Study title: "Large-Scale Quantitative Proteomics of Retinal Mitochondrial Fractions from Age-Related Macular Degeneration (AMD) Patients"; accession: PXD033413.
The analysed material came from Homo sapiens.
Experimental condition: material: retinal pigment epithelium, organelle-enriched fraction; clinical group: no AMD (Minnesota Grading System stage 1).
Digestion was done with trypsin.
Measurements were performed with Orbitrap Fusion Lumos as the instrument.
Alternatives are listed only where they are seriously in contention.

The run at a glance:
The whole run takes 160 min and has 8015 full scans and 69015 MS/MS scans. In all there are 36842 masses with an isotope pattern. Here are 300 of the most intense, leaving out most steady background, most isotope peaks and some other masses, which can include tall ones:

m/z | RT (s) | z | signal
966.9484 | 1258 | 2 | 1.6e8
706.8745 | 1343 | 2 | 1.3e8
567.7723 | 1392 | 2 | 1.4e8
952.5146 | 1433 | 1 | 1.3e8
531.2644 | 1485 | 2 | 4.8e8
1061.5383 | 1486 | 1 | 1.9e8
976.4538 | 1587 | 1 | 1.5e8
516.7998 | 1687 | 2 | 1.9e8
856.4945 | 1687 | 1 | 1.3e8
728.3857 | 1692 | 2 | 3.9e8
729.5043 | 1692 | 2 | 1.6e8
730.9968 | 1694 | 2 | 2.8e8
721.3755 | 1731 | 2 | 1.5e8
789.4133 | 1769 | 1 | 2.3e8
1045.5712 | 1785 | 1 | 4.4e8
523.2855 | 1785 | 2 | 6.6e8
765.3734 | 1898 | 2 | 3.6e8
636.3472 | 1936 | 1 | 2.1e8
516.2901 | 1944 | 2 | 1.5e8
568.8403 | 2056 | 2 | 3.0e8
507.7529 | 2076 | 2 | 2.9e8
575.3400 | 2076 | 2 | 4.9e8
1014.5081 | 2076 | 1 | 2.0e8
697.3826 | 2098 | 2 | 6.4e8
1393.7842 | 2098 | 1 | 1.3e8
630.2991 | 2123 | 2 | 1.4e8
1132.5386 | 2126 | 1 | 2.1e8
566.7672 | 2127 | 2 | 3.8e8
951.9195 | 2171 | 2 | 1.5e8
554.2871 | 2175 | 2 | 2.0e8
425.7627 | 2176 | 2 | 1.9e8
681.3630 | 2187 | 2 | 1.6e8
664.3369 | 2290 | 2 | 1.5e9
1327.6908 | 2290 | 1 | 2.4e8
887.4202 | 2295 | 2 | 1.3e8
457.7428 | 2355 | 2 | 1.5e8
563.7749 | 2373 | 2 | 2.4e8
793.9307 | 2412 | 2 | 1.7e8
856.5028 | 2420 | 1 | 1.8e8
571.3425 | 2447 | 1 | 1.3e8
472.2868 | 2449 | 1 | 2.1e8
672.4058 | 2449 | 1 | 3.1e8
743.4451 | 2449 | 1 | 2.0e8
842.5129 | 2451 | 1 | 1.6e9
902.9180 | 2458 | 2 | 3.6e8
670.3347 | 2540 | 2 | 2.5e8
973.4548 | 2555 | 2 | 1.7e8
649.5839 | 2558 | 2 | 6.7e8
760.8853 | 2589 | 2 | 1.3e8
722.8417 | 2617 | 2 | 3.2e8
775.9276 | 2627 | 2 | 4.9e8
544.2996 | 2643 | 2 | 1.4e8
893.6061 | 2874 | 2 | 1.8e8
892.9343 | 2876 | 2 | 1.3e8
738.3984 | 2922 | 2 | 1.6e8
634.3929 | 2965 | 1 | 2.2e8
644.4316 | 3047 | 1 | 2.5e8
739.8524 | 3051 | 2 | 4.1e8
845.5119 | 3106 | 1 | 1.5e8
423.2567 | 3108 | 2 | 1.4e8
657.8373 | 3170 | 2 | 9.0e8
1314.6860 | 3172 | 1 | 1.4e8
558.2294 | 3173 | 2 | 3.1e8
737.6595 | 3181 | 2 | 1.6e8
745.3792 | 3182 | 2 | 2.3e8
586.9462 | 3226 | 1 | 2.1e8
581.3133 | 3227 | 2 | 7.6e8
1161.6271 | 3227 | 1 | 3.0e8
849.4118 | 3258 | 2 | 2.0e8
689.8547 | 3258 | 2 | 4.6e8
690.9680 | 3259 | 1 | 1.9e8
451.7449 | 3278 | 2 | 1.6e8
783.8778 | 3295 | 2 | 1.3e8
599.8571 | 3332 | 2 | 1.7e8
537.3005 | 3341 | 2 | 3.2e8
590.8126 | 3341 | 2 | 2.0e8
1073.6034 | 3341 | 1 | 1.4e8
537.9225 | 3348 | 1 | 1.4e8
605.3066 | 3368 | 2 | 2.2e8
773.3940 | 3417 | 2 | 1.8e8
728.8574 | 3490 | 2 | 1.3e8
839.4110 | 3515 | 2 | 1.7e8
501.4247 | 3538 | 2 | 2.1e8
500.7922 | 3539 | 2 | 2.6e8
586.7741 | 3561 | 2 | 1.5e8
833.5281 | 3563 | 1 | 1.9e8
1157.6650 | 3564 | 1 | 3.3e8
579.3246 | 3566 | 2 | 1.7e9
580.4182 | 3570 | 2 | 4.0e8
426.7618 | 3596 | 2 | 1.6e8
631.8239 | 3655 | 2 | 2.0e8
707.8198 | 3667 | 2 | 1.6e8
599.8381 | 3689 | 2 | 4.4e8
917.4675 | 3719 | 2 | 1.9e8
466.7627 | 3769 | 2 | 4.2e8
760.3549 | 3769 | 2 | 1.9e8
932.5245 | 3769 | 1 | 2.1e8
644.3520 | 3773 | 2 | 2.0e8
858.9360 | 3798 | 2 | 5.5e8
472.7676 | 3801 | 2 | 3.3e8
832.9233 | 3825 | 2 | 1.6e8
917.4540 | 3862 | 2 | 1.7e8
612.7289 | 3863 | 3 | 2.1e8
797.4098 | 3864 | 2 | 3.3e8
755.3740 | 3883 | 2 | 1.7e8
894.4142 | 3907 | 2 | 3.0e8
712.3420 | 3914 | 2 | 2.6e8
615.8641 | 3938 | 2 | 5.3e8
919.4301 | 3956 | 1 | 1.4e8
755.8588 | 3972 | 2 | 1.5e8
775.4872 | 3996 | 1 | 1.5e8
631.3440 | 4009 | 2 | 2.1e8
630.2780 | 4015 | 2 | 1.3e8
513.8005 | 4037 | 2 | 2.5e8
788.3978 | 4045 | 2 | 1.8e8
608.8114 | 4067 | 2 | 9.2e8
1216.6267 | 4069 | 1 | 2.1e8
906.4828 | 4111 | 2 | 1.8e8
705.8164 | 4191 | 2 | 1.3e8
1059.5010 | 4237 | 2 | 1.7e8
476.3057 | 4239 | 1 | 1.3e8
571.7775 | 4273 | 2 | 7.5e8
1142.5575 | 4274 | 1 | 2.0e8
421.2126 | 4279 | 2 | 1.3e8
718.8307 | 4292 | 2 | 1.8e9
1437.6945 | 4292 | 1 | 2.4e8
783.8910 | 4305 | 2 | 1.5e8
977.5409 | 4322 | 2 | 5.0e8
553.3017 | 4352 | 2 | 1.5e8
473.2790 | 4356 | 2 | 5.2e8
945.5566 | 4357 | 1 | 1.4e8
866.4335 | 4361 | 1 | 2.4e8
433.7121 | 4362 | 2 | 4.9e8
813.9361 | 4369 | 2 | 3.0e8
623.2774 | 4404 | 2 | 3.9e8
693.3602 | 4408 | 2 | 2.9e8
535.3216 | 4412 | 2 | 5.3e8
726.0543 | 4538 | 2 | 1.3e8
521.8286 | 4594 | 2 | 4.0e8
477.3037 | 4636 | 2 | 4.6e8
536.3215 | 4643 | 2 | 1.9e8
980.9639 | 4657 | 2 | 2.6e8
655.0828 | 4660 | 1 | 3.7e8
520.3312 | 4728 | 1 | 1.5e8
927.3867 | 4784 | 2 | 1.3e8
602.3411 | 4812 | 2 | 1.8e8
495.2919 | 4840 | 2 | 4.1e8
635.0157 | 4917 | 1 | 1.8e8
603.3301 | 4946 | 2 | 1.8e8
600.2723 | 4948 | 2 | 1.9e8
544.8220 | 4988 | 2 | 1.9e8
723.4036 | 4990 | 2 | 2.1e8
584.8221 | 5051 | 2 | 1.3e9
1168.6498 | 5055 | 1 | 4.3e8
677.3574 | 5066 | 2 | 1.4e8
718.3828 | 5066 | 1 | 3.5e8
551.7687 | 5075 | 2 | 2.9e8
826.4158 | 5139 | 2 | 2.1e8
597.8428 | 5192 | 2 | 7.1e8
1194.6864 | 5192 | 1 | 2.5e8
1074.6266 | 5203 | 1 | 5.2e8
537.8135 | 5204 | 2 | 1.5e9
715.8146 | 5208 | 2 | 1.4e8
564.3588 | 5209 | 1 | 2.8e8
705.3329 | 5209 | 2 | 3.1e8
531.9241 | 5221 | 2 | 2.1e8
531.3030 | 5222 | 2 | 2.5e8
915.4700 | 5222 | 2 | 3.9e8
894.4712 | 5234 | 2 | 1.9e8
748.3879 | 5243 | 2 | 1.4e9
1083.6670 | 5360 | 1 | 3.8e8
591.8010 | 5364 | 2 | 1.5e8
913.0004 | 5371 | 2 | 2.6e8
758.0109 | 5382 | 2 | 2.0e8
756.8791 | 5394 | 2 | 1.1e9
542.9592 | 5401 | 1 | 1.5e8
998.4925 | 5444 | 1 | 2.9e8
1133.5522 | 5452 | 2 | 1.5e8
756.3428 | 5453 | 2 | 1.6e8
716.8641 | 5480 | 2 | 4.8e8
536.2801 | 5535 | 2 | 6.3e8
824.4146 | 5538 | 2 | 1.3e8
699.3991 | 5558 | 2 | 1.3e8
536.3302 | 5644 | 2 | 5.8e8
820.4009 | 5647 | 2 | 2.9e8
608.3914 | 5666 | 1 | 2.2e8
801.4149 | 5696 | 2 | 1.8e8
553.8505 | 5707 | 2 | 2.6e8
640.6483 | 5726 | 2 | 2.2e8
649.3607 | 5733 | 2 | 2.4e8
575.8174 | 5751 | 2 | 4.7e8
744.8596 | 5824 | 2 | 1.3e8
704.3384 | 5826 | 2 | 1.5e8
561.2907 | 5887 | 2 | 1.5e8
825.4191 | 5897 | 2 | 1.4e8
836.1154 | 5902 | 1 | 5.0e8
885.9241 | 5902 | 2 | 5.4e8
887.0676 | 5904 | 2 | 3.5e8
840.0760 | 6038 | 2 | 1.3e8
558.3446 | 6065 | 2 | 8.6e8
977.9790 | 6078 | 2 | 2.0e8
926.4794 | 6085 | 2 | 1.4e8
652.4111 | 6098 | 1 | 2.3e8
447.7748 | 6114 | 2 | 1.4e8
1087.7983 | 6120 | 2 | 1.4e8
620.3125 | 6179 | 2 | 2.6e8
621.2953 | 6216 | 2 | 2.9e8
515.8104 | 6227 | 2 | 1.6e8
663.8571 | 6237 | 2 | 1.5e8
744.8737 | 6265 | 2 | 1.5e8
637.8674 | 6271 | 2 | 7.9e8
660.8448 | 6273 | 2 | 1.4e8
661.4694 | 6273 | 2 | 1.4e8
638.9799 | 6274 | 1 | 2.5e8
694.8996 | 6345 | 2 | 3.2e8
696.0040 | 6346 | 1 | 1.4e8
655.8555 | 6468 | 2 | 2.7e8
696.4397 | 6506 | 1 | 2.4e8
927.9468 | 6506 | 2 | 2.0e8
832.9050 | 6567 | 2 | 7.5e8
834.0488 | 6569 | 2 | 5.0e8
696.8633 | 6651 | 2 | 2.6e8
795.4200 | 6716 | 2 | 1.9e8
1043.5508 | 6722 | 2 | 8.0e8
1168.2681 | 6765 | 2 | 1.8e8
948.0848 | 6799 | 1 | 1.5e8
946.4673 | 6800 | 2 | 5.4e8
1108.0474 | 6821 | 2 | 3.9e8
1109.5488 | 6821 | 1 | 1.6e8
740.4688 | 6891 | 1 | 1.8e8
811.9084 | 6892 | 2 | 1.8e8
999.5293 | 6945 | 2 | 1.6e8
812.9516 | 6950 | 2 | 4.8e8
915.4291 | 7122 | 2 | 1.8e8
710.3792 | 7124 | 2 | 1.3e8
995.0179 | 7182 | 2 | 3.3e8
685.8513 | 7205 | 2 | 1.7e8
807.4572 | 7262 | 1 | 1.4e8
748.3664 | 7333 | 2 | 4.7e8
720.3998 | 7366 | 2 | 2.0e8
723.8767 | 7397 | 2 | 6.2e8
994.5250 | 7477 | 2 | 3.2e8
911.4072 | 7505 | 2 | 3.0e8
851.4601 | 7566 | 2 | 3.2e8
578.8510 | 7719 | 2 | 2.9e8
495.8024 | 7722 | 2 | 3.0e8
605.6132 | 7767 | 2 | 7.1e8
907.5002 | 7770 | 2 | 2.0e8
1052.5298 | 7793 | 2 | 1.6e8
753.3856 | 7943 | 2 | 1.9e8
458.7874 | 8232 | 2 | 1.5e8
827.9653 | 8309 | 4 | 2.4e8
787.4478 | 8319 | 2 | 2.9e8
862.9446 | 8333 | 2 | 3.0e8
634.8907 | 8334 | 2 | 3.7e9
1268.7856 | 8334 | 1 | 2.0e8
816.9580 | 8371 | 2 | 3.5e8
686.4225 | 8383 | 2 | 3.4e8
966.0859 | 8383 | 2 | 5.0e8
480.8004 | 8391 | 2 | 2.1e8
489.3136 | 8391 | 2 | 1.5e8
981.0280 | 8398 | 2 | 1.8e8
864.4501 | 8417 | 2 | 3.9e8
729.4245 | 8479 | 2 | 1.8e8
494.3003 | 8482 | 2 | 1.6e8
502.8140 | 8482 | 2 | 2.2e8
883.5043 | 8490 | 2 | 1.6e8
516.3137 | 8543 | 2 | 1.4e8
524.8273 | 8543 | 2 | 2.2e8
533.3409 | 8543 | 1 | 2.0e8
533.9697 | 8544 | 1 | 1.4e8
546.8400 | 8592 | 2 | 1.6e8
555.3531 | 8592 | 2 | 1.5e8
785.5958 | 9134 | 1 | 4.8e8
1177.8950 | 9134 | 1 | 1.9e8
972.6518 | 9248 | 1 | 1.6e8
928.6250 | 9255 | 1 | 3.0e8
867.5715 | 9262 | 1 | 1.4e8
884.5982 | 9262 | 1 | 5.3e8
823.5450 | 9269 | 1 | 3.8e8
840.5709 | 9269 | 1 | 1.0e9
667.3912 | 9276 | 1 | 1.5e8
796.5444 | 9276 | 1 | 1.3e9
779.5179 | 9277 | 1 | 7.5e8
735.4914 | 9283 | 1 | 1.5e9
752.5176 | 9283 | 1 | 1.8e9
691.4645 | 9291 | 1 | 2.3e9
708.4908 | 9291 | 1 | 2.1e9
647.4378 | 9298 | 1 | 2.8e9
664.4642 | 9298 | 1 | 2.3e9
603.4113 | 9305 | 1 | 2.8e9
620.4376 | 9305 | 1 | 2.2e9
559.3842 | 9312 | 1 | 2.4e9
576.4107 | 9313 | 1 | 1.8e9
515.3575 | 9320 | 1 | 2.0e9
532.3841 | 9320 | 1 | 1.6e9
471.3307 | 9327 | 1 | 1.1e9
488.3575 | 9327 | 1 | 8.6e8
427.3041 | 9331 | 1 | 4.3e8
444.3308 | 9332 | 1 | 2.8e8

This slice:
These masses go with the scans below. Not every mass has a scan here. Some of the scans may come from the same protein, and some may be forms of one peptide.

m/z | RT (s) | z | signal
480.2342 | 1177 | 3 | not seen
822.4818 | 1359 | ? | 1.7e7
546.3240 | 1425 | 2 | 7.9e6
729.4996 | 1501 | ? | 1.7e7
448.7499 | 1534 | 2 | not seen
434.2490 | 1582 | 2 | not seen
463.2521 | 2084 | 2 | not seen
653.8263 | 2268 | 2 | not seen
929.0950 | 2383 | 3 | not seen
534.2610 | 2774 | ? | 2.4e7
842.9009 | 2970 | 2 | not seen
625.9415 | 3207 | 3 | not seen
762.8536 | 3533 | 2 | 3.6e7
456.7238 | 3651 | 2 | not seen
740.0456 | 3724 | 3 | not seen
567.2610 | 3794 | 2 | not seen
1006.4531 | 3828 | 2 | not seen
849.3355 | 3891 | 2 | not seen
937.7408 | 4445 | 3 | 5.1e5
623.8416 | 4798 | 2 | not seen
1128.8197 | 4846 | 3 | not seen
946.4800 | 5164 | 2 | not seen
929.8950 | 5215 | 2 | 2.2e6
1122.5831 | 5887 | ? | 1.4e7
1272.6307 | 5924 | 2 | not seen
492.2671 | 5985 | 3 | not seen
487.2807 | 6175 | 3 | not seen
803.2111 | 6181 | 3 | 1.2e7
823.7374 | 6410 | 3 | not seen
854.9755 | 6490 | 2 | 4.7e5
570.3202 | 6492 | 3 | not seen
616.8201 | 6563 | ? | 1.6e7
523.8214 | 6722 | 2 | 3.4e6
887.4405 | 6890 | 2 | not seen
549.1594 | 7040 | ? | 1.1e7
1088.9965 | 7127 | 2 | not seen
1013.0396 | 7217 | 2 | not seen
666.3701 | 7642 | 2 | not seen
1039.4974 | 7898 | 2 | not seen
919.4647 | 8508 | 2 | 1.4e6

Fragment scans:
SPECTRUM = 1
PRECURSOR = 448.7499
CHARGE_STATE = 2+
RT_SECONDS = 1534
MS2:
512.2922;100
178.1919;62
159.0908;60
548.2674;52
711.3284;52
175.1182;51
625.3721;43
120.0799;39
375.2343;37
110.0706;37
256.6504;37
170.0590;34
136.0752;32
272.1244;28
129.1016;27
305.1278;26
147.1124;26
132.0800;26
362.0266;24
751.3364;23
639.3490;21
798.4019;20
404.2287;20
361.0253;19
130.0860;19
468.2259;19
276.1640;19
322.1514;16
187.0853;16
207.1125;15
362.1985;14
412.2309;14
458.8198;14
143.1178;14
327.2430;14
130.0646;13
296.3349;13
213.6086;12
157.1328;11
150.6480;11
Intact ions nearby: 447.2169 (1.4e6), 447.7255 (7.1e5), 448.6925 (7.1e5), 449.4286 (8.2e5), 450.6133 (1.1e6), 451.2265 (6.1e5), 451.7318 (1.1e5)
Rank 1: GDVIHVTR
Posterior probability: 0.99
Marked peaks: 110.0706: Imm-H, 175.1182: y1, 256.6504: y4++, 272.1244: b3, 276.1640: y2, 375.2343: y3, 512.2922: y4, 625.3721: y5

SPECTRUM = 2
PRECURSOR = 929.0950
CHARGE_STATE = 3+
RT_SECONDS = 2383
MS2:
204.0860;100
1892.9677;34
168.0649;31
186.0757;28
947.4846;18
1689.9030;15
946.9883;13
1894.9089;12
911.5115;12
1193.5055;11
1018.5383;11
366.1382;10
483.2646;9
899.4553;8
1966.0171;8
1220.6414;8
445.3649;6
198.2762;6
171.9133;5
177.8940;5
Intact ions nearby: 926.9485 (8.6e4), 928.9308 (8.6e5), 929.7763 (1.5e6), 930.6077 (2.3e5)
Rank 1: LEN[Glycan:HexNAc3Hex3]ITTGTYTIHAQK
Posterior probability: 0.90
Marked peaks: 168.0649: HexNAc-2H2O oxonium, 186.0757: HexNAc-H2O oxonium, 204.0860: HexNAc oxonium, 366.1382: HexHexNAc oxonium, 483.2646: y4, 946.9883: Y1++, 947.4846: Y1++ isotope, 1018.5383: y9, 1220.6414: y11, 1689.9030: Y0, 1892.9677: Y1

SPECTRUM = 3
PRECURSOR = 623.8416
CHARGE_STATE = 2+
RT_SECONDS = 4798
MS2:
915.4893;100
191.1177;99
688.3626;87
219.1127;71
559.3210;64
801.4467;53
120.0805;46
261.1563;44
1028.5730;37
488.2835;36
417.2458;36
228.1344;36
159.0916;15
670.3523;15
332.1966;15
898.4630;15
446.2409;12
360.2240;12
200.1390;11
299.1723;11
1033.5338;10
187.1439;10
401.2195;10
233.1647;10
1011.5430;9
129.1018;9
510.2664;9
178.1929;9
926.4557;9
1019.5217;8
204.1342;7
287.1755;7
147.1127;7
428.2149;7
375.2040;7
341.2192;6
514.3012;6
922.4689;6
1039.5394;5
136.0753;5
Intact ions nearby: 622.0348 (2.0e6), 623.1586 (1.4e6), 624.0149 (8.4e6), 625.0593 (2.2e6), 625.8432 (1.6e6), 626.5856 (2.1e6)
Rank 1: AFINLEAAGVGGK
Posterior probability: 0.99
Marked peaks: 120.0805: Imm-F, 129.1018: y1-H2O, 147.1127: y1, 191.1177: a2, 200.1390: int(IN-CO), 204.1342: y2, 219.1127: b2, 228.1344: int(IN), 261.1563: y3, 299.1723: int(AAGV), 332.1966: b3, 341.2192: int(INL), 360.2240: y4, 375.2040: int(FIN), 417.2458: y5, 428.2149: int(NLEA), 446.2409: b4, 488.2835: y6, 559.3210: b5, 670.3523: b6-H2O, 688.3626: b6, 801.4467: y9, 898.4630: y10-NH3, 915.4893: y10, 1011.5430: y11-NH3, 1028.5730: y11

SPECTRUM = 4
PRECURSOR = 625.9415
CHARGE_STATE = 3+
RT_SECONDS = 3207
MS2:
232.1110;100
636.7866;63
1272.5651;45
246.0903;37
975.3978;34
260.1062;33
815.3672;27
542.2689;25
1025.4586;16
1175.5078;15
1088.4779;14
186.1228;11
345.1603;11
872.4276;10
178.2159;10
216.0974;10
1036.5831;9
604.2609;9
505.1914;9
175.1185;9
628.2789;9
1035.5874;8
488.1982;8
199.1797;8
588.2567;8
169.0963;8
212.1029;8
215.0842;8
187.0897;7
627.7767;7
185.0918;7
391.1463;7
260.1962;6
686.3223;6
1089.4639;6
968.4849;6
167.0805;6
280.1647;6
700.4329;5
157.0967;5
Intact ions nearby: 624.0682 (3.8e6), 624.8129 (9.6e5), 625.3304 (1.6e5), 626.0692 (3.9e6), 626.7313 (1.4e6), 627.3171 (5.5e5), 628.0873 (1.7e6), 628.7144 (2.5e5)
Rank 1: C[Carbamidomethyl]VMNVPSLC[Carbamidomethyl]GTDHTER
Posterior probability: 0.99
Marked peaks: 157.0967: int(PS-CO), 167.0805: int(PS-H2O), 175.1185: y1, 185.0918: int(PS), 232.1110: a2, 246.0903: int(MN), 260.1062: b2, 345.1603: int(VMN), 391.1463: b3, 488.1982: y8++, 505.1914: b4, 542.2689: y4, 588.2567: y10++, 604.2609: b5, 627.7767: y11-H2O++, 628.2789: y11-NH3++, 636.7866: y11++, 686.3223: y12++, 815.3672: y7, 975.3978: y8, 1088.4779: y9, 1175.5078: y10, 1272.5651: y11

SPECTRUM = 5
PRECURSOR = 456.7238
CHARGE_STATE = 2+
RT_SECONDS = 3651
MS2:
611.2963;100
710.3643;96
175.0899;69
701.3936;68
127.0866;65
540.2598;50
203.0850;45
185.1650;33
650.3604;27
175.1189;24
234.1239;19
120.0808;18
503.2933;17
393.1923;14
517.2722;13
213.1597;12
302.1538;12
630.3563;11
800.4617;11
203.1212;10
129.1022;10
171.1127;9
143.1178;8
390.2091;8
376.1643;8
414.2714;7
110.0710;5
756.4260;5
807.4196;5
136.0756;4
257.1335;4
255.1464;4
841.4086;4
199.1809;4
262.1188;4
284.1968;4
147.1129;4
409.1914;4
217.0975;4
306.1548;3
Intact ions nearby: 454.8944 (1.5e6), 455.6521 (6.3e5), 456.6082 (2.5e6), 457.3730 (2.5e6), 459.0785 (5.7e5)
Rank 1: AMVAFSMR
Posterior probability: 0.99
Marked peaks: 120.0808: Imm-F, 143.1178: int(VA-CO), 171.1127: int(VA), 175.0899: a2, 175.1189: y1, 203.0850: b2, 262.1188: y4-NH3++, 302.1538: b3, 376.1643: y3-NH3, 393.1923: y3, 540.2598: y4, 611.2963: y5, 710.3643: y6, 841.4086: y7

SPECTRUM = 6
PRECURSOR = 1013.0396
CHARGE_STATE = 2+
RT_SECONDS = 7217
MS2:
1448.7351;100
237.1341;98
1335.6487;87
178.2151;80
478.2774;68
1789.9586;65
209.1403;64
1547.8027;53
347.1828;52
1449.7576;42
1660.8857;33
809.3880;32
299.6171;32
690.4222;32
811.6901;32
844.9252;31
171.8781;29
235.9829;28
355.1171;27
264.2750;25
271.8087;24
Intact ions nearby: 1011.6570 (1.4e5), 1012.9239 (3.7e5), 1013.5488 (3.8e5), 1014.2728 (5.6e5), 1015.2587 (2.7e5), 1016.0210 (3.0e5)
Rank 1: HVQLVLGQLIDENYLDR
Posterior probability: 0.90
Marked peaks: 209.1403: a2, 237.1341: b2, 347.1828: b3-H2O, 478.2774: b4, 690.4222: b6, 1335.6487: y11, 1448.7351: y12, 1547.8027: y13, 1660.8857: y14

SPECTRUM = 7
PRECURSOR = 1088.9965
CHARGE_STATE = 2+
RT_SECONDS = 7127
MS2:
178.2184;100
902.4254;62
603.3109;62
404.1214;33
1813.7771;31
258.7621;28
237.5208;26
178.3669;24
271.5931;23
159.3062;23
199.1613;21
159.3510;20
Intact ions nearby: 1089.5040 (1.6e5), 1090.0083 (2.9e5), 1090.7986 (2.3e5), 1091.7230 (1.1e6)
Rank 1: C[Carbamidomethyl]ENMITIENGIPSDPLDMK
Posterior probability: 0.60
Could also be: something unlisted (0.40)
Marked peaks: 404.1214: b3, 603.3109: y5, 902.4254: y8

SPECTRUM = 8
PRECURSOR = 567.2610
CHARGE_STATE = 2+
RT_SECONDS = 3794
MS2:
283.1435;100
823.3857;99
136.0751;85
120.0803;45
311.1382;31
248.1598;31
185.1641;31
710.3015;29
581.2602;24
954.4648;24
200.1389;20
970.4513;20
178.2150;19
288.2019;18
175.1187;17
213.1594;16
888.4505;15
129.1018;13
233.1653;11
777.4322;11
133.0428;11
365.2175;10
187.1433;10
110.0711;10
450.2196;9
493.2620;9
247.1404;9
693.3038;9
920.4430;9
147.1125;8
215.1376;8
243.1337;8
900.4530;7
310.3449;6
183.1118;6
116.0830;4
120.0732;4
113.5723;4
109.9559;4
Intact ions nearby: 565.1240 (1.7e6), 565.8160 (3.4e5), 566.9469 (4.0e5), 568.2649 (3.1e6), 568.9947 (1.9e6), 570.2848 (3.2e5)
Rank 1: YFLEMSDTK
Posterior probability: 0.99
Marked peaks: 120.0803: Imm-F, 129.1018: y1-H2O, 136.0751: Imm-Y, 147.1125: y1, 215.1376: int(LE-CO), 243.1337: int(LE), 248.1598: y2, 283.1435: a2, 311.1382: b2, 450.2196: y4, 581.2602: y5, 710.3015: y6, 823.3857: y7, 970.4513: y8

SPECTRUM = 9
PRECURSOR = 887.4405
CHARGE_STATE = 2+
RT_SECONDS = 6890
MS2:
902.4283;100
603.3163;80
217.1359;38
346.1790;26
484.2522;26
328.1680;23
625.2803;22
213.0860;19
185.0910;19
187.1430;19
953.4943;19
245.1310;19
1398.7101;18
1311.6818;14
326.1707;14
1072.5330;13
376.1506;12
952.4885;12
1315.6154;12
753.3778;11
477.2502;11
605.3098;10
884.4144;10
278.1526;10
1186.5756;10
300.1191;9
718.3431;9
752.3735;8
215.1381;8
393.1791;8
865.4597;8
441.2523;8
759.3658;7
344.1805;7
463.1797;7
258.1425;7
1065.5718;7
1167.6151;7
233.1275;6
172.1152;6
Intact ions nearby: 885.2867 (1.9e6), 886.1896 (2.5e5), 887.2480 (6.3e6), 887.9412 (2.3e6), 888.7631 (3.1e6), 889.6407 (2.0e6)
Rank 1: MITIENGIPSDPLDMK
Posterior probability: 0.99
Marked peaks: 185.0910: int(PS), 187.1430: int(IT-CO), 213.0860: int(DP), 215.1381: int(IT), 217.1359: a2, 245.1310: b2, 278.1526: y2, 300.1191: int(PSD), 326.1707: int(DPL), 328.1680: b3-H2O, 344.1805: int(TIE), 346.1790: b3, 376.1506: y3-NH3, 393.1791: y3, 441.2523: b4-H2O, 603.3163: y5, 625.2803: int(PSDPLD), 718.3431: y6, 759.3658: b7, 884.4144: y8-H2O, 902.4283: y8, 1072.5330: y10, 1186.5756: y11, 1315.6154: y12

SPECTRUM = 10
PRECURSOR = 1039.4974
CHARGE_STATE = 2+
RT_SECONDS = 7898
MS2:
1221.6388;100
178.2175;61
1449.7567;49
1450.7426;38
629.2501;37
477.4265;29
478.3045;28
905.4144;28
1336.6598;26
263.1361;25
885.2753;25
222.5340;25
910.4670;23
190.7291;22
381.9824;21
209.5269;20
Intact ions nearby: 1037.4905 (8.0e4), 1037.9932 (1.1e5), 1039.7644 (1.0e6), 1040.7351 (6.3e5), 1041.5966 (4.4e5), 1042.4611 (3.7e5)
Rank 1: DDNGNILDPDETSTIALFK
Posterior probability: 0.60
Could also be: something unlisted (0.40)
Marked peaks: 478.3045: y4, 629.2501: b6, 1221.6388: y11, 1336.6598: y12, 1449.7567: y13

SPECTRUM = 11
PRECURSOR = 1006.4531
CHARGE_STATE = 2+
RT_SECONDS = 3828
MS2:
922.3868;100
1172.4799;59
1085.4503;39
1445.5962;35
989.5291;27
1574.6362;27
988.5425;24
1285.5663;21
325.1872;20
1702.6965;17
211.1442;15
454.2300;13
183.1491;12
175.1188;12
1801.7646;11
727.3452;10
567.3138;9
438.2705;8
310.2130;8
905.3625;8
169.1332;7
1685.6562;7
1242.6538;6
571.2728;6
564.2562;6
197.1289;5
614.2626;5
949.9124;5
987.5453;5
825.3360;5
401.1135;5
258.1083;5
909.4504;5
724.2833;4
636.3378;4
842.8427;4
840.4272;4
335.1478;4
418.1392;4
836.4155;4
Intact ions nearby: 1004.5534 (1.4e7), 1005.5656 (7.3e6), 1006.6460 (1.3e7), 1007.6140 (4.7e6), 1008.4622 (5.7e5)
Rank 1: LPVQEC[Carbamidomethyl]LSYPTC[Carbamidomethyl]TQC[Carbamidomethyl]R
Posterior probability: 0.99
Marked peaks: 169.1332: int(PV-CO), 175.1188: y1, 183.1491: a2, 197.1289: int(PV), 211.1442: b2, 258.1083: int(QE), 310.2130: b3, 325.1872: int(PVQ), 335.1478: y2, 418.1392: int(QEC[Carbamidomethyl]), 438.2705: b4, 454.2300: int(PVQE), 564.2562: y4, 567.3138: b5, 614.2626: int(PVQEC[Carbamidomethyl]), 724.2833: y5, 727.3452: b6, 825.3360: y6, 840.4272: b7, 842.8427: y13-H2O++, 905.3625: y7-NH3, 909.4504: b8-H2O, 922.3868: y7, 949.9124: y15++, 1085.4503: y8, 1172.4799: y9, 1285.5663: y10, 1445.5962: y11, 1574.6362: y12, 1685.6562: y13-NH3, 1702.6965: y13, 1801.7646: y14

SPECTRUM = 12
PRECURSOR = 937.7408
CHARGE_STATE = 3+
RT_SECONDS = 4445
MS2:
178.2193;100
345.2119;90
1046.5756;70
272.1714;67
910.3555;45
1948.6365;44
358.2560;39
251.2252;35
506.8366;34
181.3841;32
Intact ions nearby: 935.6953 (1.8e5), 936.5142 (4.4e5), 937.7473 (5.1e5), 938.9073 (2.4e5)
Rank 1: ESSC[Carbamidomethyl]SDSTNEYMDMKPGVSYVVPTK
Posterior probability: 0.60
Could also be: something unlisted (0.40)
Marked peaks: 345.2119: y3, 1046.5756: y10

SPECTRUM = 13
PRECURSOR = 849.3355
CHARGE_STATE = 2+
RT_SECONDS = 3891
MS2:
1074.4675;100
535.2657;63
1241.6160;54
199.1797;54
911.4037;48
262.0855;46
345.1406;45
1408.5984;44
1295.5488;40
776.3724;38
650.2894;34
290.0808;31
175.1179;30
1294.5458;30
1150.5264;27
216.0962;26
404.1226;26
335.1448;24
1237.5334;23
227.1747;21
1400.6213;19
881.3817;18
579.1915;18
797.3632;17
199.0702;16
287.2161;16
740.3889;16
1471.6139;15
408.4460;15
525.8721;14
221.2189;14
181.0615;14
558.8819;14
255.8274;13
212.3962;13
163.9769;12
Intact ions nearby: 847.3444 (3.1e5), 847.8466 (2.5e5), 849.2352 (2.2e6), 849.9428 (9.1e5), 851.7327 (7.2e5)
Rank 1: C[Carbamidomethyl]ENGYYNFDSIC[Carbamidomethyl]R
Posterior probability: 0.99
Marked peaks: 175.1179: y1, 262.0855: a2, 290.0808: b2, 335.1448: y2, 404.1226: b3, 535.2657: y4, 650.2894: y5, 797.3632: y6, 911.4037: y7, 1074.4675: y8, 1237.5334: y9, 1294.5458: y10, 1295.5488: y10 isotope, 1408.5984: y11

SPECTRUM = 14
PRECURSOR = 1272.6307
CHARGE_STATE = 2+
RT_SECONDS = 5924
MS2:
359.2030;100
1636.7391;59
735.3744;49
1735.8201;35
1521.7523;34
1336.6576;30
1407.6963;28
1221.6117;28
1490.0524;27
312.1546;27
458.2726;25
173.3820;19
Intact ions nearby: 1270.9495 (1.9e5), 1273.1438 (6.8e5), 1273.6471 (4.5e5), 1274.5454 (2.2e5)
Rank 1: GLVEPVDVVDNADGTQTVNYVPSR
Posterior probability: 0.90
Marked peaks: 312.1546: int(PVD), 359.2030: y3, 458.2726: y4, 735.3744: y6, 1221.6117: y11, 1336.6576: y12, 1407.6963: y13, 1521.7523: y14, 1636.7391: y15, 1735.8201: y16

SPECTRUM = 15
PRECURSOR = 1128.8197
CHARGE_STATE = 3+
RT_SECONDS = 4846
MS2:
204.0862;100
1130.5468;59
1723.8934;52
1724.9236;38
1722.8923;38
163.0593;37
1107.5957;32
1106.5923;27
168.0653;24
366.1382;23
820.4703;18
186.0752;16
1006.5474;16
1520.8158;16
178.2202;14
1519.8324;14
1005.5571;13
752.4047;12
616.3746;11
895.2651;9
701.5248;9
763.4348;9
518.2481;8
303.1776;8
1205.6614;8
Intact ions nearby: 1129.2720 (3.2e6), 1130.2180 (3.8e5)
Rank 1: SIN[Glycan:HexNAc2Hex9]VTGQGFSLIQR
Posterior probability: 0.90
Marked peaks: 168.0653: HexNAc-2H2O oxonium, 186.0752: HexNAc-H2O oxonium, 204.0862: HexNAc oxonium, 303.1776: y2, 366.1382: HexHexNAc oxonium, 616.3746: y5, 763.4348: y6, 820.4703: y7, 1005.5571: y9, 1106.5923: y10, 1107.5957: y10 isotope, 1205.6614: y11, 1519.8324: Y0, 1722.8923: Y1, 1723.8934: Y1 isotope

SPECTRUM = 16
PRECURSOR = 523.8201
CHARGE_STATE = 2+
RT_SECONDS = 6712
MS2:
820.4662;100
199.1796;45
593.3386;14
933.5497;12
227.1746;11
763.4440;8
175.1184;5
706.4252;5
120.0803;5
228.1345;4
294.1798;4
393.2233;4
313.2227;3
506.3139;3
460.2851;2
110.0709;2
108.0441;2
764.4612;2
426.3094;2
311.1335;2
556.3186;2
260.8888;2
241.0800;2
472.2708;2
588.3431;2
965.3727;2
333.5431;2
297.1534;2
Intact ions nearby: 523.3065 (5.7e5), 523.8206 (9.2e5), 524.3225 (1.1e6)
Rank 1: LLGGLSLAFR
Posterior probability: 0.99
Marked peaks: 120.0803: Imm-F, 175.1184: y1, 199.1796: a2, 227.1746: b2, 228.1345: int(LGG), 393.2233: y3, 593.3386: y5, 706.4252: y6, 763.4440: y7, 820.4662: y8, 933.5497: y9

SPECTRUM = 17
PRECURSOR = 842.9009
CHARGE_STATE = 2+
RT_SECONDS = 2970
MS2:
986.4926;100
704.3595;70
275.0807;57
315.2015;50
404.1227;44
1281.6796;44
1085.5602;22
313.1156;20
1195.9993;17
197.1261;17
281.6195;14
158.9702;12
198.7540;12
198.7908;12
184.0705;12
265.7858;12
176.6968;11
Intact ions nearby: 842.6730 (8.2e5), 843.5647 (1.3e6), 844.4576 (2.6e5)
Rank 1: NC[Carbamidomethyl]EPVVPNAPPAYEK
Posterior probability: 0.90
Marked peaks: 197.1261: int(PV), 275.0807: b2, 404.1227: b3, 704.3595: y6, 986.4926: y9, 1085.5602: y10, 1281.6796: y12

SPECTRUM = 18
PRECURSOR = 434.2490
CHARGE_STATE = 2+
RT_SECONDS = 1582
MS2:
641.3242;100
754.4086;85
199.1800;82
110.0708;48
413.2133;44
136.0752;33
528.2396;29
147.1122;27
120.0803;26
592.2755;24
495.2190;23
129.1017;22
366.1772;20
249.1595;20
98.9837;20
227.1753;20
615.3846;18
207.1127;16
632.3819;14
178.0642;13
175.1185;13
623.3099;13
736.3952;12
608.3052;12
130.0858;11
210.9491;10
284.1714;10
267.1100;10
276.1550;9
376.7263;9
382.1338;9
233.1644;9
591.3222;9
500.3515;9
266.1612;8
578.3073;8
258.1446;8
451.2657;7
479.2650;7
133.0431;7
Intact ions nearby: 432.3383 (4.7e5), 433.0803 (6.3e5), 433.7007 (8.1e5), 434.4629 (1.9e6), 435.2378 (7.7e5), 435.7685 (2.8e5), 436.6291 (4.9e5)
Rank 1: ILLDHEK
Posterior probability: 0.99
Marked peaks: 110.0708: Imm-H, 129.1017: y1-H2O, 130.0858: y1-NH3, 147.1122: y1, 199.1800: a2, 227.1753: b2, 258.1446: y2-H2O, 267.1100: int(HE), 276.1550: y2, 366.1772: int(LDH), 382.1338: int(DHE), 413.2133: y3, 495.2190: int(LDHE), 528.2396: y4, 623.3099: y5-H2O, 641.3242: y5, 736.3952: y6-H2O, 754.4086: y6

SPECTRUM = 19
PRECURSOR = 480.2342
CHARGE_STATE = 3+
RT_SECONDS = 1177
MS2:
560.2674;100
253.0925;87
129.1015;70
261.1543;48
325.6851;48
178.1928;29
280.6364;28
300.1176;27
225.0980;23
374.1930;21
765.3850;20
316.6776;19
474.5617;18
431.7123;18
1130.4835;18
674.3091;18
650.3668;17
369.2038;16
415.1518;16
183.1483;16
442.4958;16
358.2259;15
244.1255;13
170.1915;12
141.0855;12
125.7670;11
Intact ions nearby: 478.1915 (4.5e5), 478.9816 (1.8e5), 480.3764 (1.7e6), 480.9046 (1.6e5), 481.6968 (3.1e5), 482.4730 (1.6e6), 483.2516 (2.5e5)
Rank 1: DHSKPISNPSDNK
Posterior probability: 0.90
Marked peaks: 129.1015: y1-H2O, 225.0980: a2, 244.1255: y2-NH3, 253.0925: b2, 261.1543: y2, 280.6364: y5++, 300.1176: int(PSD), 374.1930: b7-H2O++, 474.5617: prec-NH3+++, 560.2674: y5, 674.3091: y6, 765.3850: b7

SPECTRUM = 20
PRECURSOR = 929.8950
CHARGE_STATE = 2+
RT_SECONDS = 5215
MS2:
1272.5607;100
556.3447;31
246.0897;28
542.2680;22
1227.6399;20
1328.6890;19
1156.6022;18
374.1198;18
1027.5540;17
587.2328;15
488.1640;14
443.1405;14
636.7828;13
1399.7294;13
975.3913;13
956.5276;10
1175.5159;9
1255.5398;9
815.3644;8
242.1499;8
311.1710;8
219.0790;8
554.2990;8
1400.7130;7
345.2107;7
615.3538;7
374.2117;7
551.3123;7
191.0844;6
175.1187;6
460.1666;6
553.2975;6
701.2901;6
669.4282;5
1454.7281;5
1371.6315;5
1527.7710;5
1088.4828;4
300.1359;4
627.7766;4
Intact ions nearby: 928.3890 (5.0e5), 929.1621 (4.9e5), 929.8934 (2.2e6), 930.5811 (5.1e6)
Relative to scan 4, this peptide measures about 17.03 Da lighter. The peaks in common include scan 4's y1, y4, y7, y8, y9, y10, y11 and y11++. Shifted by that mass: scan 4's b3 to 374.1198, b4 to 488.1640, b5 to 587.2328.
Rank 1: C[Pyro-carbamidomethyl]VMNVPSLC[Carbamidomethyl]GTDHTER
Posterior probability: 0.70
Could also be: something unlisted (0.30)
Marked peaks: 175.1187: y1, 246.0897: int(MN), 311.1710: int(NVP), 374.1198: b3, 460.1666: a4, 488.1640: b4, 542.2680: y4, 587.2328: b5, 627.7766: y11-H2O++, 636.7828: y11++, 815.3644: y7, 975.3913: y8, 1088.4828: y9, 1175.5159: y10, 1255.5398: y11-NH3, 1272.5607: y11, 1371.6315: y12

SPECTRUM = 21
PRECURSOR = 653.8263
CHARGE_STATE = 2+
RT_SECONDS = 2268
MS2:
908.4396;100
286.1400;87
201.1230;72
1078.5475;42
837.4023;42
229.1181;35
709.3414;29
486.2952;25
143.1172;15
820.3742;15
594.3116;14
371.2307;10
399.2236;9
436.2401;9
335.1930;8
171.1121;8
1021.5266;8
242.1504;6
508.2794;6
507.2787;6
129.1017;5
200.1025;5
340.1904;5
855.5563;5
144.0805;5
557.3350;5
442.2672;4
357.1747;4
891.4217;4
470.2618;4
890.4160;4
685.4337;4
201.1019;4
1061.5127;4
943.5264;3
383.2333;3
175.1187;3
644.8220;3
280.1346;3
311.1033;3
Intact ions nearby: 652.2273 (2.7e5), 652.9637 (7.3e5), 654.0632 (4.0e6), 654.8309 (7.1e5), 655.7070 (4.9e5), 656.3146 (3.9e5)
Rank 1: DLGLAQDSATSTK
Posterior probability: 0.99
Marked peaks: 129.1017: y1-H2O, 143.1172: int(LG-CO), 171.1121: int(LG), 200.1025: int(AQ), 201.1230: a2, 229.1181: b2, 242.1504: int(GLA), 286.1400: b3, 335.1930: y3, 371.2307: a4, 399.2236: b4, 436.2401: y4, 442.2672: a5, 470.2618: b5, 507.2787: y5, 594.3116: y6, 644.8220: prec-H2O++, 709.3414: y7, 820.3742: y8-NH3, 837.4023: y8, 890.4160: y9-H2O, 891.4217: y9-NH3, 908.4396: y9, 1021.5266: y10, 1061.5127: y11-NH3, 1078.5475: y11

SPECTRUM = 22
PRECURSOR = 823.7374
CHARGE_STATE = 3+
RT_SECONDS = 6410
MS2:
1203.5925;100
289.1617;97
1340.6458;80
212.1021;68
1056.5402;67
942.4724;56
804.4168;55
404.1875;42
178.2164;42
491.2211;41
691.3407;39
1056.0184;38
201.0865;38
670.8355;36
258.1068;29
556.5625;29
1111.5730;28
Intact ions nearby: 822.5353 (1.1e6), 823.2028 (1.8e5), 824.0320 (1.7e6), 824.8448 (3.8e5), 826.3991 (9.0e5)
Rank 1: GTAEGAVDAMLLHGQDVITVSN[Deamidated]GGR
Posterior probability: 0.90
Marked peaks: 201.0865: int(AE), 212.1021: b3-H2O, 258.1068: int(AEG), 289.1617: y3, 404.1875: y4, 491.2211: y5, 670.8355: y13++, 691.3407: y7, 804.4168: y8, 942.4724: y18++, 1056.0184: y21++, 1203.5925: y12, 1340.6458: y13

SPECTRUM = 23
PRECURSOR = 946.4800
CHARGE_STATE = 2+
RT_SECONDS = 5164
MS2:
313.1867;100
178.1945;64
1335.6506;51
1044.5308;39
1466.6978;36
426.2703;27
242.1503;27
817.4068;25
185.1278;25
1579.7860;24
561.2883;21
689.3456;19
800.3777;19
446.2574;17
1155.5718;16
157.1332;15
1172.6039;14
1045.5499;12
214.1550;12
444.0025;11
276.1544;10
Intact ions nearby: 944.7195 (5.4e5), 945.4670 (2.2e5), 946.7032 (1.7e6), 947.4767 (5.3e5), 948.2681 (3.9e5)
Rank 1: AIQIMYQNLQQDGLEK
Posterior probability: 0.99
Marked peaks: 157.1332: a2, 185.1278: b2, 214.1550: int(IQ-CO), 242.1503: int(IQ), 276.1544: y2, 313.1867: b3, 426.2703: b4, 446.2574: y4, 561.2883: y5, 689.3456: y6, 800.3777: y7-NH3, 817.4068: y7, 1044.5308: y9, 1155.5718: y10-NH3, 1172.6039: y10, 1335.6506: y11, 1466.6978: y12, 1579.7860: y13

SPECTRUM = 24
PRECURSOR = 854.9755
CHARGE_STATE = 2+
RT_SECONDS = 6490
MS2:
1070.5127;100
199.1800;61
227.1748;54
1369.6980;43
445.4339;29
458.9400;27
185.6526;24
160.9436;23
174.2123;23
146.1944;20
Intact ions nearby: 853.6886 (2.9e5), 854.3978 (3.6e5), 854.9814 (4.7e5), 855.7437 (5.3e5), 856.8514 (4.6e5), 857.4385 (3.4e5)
Rank 1: LLLSVLPQHVAMEMK
Posterior probability: 0.60
Could also be: something unlisted (0.40)
Marked peaks: 199.1800: a2, 227.1748: b2, 1070.5127: y9, 1369.6980: y12

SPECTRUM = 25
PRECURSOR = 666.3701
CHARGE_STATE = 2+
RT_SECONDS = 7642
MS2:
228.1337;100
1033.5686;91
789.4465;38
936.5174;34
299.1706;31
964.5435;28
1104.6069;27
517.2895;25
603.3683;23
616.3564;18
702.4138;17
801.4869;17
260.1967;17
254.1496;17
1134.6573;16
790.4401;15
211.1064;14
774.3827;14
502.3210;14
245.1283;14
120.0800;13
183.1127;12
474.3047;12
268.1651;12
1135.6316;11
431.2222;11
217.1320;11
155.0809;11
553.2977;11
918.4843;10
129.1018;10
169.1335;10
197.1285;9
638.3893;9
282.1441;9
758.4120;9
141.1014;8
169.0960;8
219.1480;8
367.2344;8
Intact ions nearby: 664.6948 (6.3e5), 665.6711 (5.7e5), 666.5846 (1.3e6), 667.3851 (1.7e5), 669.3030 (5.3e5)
Rank 1: LNAPFWTIELK
Posterior probability: 0.99
Marked peaks: 120.0800: Imm-F, 129.1018: y1-H2O, 141.1014: int(AP-CO), 169.0960: int(AP), 211.1064: b2-NH3, 217.1320: int(PF-CO), 228.1337: b2, 245.1283: int(PF), 260.1967: y2, 282.1441: b3-NH3, 299.1706: b3, 502.3210: y4, 517.2895: y8++, 603.3683: y5, 774.3827: int(PFWTIE), 789.4465: y6, 936.5174: y7, 1033.5686: y8, 1104.6069: y9
Another precursor seems to contribute: VPGLYVIDSIVR [z=2] - 197.1285: b2, 254.1496: b3, 367.2344: b4, 474.3047: y4, 702.4138: y6, 964.5435: y8

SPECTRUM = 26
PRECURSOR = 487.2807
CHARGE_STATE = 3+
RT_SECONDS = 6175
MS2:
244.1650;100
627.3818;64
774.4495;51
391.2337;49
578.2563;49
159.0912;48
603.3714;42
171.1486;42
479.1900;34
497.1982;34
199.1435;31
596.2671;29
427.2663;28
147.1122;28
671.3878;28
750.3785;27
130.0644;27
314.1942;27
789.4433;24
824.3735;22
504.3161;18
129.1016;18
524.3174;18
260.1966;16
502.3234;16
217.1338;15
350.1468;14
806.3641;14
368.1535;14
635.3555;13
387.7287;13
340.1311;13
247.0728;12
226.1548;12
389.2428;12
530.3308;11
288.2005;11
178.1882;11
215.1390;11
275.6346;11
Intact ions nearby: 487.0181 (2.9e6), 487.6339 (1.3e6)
Compared with scan 25, the neutral mass is about 128.09 Da heavier. Recurring here: scan 25's y2, y4, y5 and y6. Moved by the same mass: scan 25's b3 to 427.2663 (b4 here).
Rank 1: KLNAPFWTIELK
Posterior probability: 0.99
Marked peaks: 129.1016: y1-H2O, 147.1122: y1, 159.0912: Imm-W, 260.1966: y2, 389.2428: y3, 427.2663: b4, 502.3234: y4, 524.3174: b5, 603.3714: y5, 671.3878: b6, 789.4433: y6

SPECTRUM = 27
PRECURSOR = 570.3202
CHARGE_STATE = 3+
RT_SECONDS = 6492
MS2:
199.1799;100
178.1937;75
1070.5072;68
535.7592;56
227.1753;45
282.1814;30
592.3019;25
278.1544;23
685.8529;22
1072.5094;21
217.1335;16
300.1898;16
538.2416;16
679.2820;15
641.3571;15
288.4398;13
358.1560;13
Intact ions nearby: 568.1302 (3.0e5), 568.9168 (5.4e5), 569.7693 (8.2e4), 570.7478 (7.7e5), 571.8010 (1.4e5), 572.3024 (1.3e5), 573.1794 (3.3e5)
Rank 1: LLLSVLPQHVAMEMK
Posterior probability: 0.90
Marked peaks: 199.1799: a2, 227.1753: b2, 278.1544: y2, 282.1814: int(LSV-H2O), 300.1898: int(LSV), 535.7592: y9++, 538.2416: y4, 592.3019: y10++, 1070.5072: y9

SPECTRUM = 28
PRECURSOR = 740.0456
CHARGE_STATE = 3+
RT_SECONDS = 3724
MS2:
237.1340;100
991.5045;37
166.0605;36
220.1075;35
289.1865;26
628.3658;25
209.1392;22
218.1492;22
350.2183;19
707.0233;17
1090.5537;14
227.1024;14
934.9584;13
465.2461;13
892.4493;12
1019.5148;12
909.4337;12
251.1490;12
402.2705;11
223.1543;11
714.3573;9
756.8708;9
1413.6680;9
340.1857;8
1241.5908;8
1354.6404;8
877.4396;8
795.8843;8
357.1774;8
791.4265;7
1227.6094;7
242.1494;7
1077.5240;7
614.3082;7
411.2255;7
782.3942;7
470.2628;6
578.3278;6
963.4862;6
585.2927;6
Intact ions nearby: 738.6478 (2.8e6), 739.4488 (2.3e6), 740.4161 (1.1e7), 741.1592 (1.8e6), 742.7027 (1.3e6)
Rank 1: VHLDIQVGEHANNYPEIAAK
Posterior probability: 0.99
Marked peaks: 209.1392: a2, 218.1492: y2, 223.1543: int(HL-CO), 227.1024: int(PE), 237.1340: b2, 242.1494: int(IQ), 251.1490: int(HL), 289.1865: y3, 340.1857: int(PEI), 350.2183: b3, 357.1774: int(DIQ), 402.2705: y4, 411.2255: int(PEIA), 465.2461: b4, 470.2628: int(LDIQ), 578.3278: b5, 614.3082: y11++, 628.3658: y6, 707.0233: y19+++, 714.3573: b13++, 756.8708: y14++, 791.4265: y7, 795.8843: b14++, 877.4396: y16++, 934.9584: y17++, 1019.5148: y9, 1090.5537: y10, 1227.6094: y11, 1413.6680: y13

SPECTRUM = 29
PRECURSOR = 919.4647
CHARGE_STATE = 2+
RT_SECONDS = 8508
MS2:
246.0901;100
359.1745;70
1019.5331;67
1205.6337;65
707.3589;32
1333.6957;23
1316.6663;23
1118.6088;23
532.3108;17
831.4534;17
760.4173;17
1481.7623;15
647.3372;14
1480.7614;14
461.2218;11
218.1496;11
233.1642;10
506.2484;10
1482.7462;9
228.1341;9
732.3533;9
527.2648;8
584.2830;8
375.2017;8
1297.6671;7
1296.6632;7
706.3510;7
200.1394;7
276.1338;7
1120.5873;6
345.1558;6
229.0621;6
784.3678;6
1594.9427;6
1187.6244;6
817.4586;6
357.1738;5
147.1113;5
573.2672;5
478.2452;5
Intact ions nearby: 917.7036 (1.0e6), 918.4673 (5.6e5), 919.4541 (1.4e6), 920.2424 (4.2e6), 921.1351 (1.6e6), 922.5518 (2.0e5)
Rank 1: unassigned
Seems to contain ions of: MNLFQSVTSALDNSLAK [z=2] - 147.1113: y1, 218.1496: y2, 246.0901: b2, 359.1745: b3, 532.3108: y5, 647.3372: y6, 760.4173: y7, 831.4534: y8, 1019.5331: y10, 1118.6088: y11, 1205.6337: y12, 1333.6957: y13, 1480.7614: y14

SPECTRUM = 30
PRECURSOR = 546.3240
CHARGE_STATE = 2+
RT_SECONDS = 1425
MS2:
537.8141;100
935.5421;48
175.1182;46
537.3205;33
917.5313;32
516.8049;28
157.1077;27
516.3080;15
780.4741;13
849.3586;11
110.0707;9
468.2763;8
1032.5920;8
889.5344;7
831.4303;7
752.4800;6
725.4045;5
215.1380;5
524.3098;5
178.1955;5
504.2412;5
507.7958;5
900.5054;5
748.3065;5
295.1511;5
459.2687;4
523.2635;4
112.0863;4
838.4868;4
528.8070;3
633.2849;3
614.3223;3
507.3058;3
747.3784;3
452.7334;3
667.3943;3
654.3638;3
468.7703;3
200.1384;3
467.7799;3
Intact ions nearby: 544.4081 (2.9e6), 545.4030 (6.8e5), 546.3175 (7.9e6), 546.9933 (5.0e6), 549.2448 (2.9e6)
Rank 1: RPIATAGLHR
Posterior probability: 0.99
Marked peaks: 110.0707: Imm-H, 112.0863: Imm-R-NH3, 157.1077: y1-H2O, 175.1182: y1, 295.1511: y2-NH3, 459.2687: b9++, 468.2763: y9++, 537.3205: prec-H2O++, 537.8141: prec-NH3++, 654.3638: y6, 667.3943: b7, 725.4045: y7, 752.4800: a8, 780.4741: b8, 838.4868: y8, 889.5344: a9, 900.5054: b9-NH3, 917.5313: b9, 935.5421: y9

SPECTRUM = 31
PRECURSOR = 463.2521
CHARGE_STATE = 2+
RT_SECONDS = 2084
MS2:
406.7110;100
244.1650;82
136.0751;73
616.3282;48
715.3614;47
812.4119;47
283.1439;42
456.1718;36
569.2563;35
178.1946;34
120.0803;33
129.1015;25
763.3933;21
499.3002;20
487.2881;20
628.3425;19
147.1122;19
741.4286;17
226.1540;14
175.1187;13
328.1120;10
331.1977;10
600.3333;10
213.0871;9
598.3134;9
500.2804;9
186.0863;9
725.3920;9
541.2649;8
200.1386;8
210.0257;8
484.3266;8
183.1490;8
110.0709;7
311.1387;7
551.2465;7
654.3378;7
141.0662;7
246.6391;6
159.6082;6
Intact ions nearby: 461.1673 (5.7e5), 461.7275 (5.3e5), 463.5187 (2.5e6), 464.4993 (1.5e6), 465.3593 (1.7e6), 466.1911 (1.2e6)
Rank 1: LPDDQIPK
Posterior probability: 0.99
Marked peaks: 129.1015: y1-H2O, 147.1122: y1, 183.1490: a2, 226.1540: y2-H2O, 244.1650: y2, 328.1120: int(PDD), 406.7110: y7++, 456.1718: int(PDDQ), 551.2465: b5-H2O, 569.2563: b5, 600.3333: y5, 715.3614: y6, 812.4119: y7

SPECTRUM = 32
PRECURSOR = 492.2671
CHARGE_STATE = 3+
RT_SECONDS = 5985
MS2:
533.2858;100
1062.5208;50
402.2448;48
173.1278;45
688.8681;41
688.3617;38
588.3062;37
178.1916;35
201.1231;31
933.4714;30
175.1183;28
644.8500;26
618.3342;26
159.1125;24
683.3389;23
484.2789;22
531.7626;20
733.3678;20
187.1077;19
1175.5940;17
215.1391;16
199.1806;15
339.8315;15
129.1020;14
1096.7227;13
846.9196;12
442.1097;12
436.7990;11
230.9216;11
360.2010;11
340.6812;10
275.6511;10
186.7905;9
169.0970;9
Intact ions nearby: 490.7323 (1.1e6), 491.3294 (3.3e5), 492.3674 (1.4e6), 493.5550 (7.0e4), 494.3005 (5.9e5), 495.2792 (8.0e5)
Rank 1: VSILESLDKWER
Posterior probability: 0.99
Marked peaks: 159.1125: a2, 169.0970: b2-H2O, 173.1278: int(SI-CO), 175.1183: y1, 187.1077: b2, 201.1231: int(SI), 484.2789: b9-H2O++, 531.7626: y8++, 588.3062: y9++, 618.3342: y4, 644.8500: y10++, 688.3617: y11++, 688.8681: y11++ isotope, 733.3678: y5, 933.4714: y7, 1062.5208: y8, 1175.5940: y9

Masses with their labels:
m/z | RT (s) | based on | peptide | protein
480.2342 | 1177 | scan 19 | DHSKPISNPSDNK | TGOLN2
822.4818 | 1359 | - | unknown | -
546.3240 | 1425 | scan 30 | RPIATAGLHR | NDUFC2 (or a close relative)
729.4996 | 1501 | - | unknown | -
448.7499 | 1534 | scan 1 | GDVIHVTR | ARHGEF7
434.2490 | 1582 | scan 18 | ILLDHEK | RARS1
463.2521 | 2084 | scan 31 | LPDDQIPK | PFKP
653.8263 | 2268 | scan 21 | DLGLAQDSATSTK | HIBADH
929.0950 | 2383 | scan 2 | LEN[Glycan:HexNAc3Hex3]ITTGTYTIHAQK | NOMO2 (or a close relative)
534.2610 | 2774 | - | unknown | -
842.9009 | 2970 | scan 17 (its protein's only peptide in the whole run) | NC[Carbamidomethyl]EPVVPNAPPAYEK | MLANA (rests on one peptide)
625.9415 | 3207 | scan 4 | C[Carbamidomethyl]VMNVPSLC[Carbamidomethyl]GTDHTER | PRKCB
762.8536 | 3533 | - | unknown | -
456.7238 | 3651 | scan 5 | AMVAFSMR | CLTRN
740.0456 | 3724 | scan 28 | VHLDIQVGEHANNYPEIAAK | TMED4
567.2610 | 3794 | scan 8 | YFLEMSDTK | PRKCQ
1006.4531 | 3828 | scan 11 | LPVQEC[Carbamidomethyl]LSYPTC[Carbamidomethyl]TQC[Carbamidomethyl]R | PLXNB2
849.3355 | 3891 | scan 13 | C[Carbamidomethyl]ENGYYNFDSIC[Carbamidomethyl]R | MEGF9
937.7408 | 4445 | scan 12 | ESSC[Carbamidomethyl]SDSTNEYMDMKPGVSYVVPTK (uncertain) | KIT, if the peptide is right
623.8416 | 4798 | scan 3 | AFINLEAAGVGGK | ERMP1
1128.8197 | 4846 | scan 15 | SIN[Glycan:HexNAc2Hex9]VTGQGFSLIQR | PLXNB2
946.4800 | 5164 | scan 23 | AIQIMYQNLQQDGLEK | CPQ
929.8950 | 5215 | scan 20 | C[Pyro-carbamidomethyl]VMNVPSLC[Carbamidomethyl]GTDHTER (uncertain) | PRKCB, if the peptide is right
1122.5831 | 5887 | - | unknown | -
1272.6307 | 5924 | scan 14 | GLVEPVDVVDNADGTQTVNYVPSR | FLNA
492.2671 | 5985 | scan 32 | VSILESLDKWER | PRKAR1A
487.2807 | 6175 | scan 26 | KLNAPFWTIELK | MEGF9
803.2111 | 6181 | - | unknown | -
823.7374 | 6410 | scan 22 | GTAEGAVDAMLLHGQDVITVSN[Deamidated]GGR | EMC1
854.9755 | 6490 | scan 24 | LLLSVLPQHVAMEMK (uncertain) | ADCY6, if the peptide is right
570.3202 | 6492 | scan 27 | LLLSVLPQHVAMEMK | ADCY6
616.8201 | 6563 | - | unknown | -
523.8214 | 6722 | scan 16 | LLGGLSLAFR | CRB2
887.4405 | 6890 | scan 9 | MITIENGIPSDPLDMK | CLTRN
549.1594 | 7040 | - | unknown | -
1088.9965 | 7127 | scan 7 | C[Carbamidomethyl]ENMITIENGIPSDPLDMK (uncertain) | CLTRN, if the peptide is right
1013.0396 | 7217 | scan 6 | HVQLVLGQLIDENYLDR | UFL1
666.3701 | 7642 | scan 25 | LNAPFWTIELK | MEGF9
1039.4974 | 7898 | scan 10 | DDNGNILDPDETSTIALFK (uncertain) | DOCK5, if the peptide is right
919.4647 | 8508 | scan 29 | unknown | -

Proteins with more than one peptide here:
- Scans 5 and 9: 2 peptides of Collectrin (CLTRN, Q9HBJ8). These scans cover residues 52-59 and 189-204 of its 222 residues. Scan 7 may belong here too.
- Scans 11 and 15: 2 peptides of Plexin-B2 (PLXNB2, O15031). These scans cover residues 464-479 and 1000-1013 of its 1838 residues.
- Scans 13, 25 and 26: 3 peptides of Multiple epidermal growth factor-like domains protein 9 (MEGF9, Q9H1U4). These scans cover residues 386-398 and 545-556 of its 602 residues.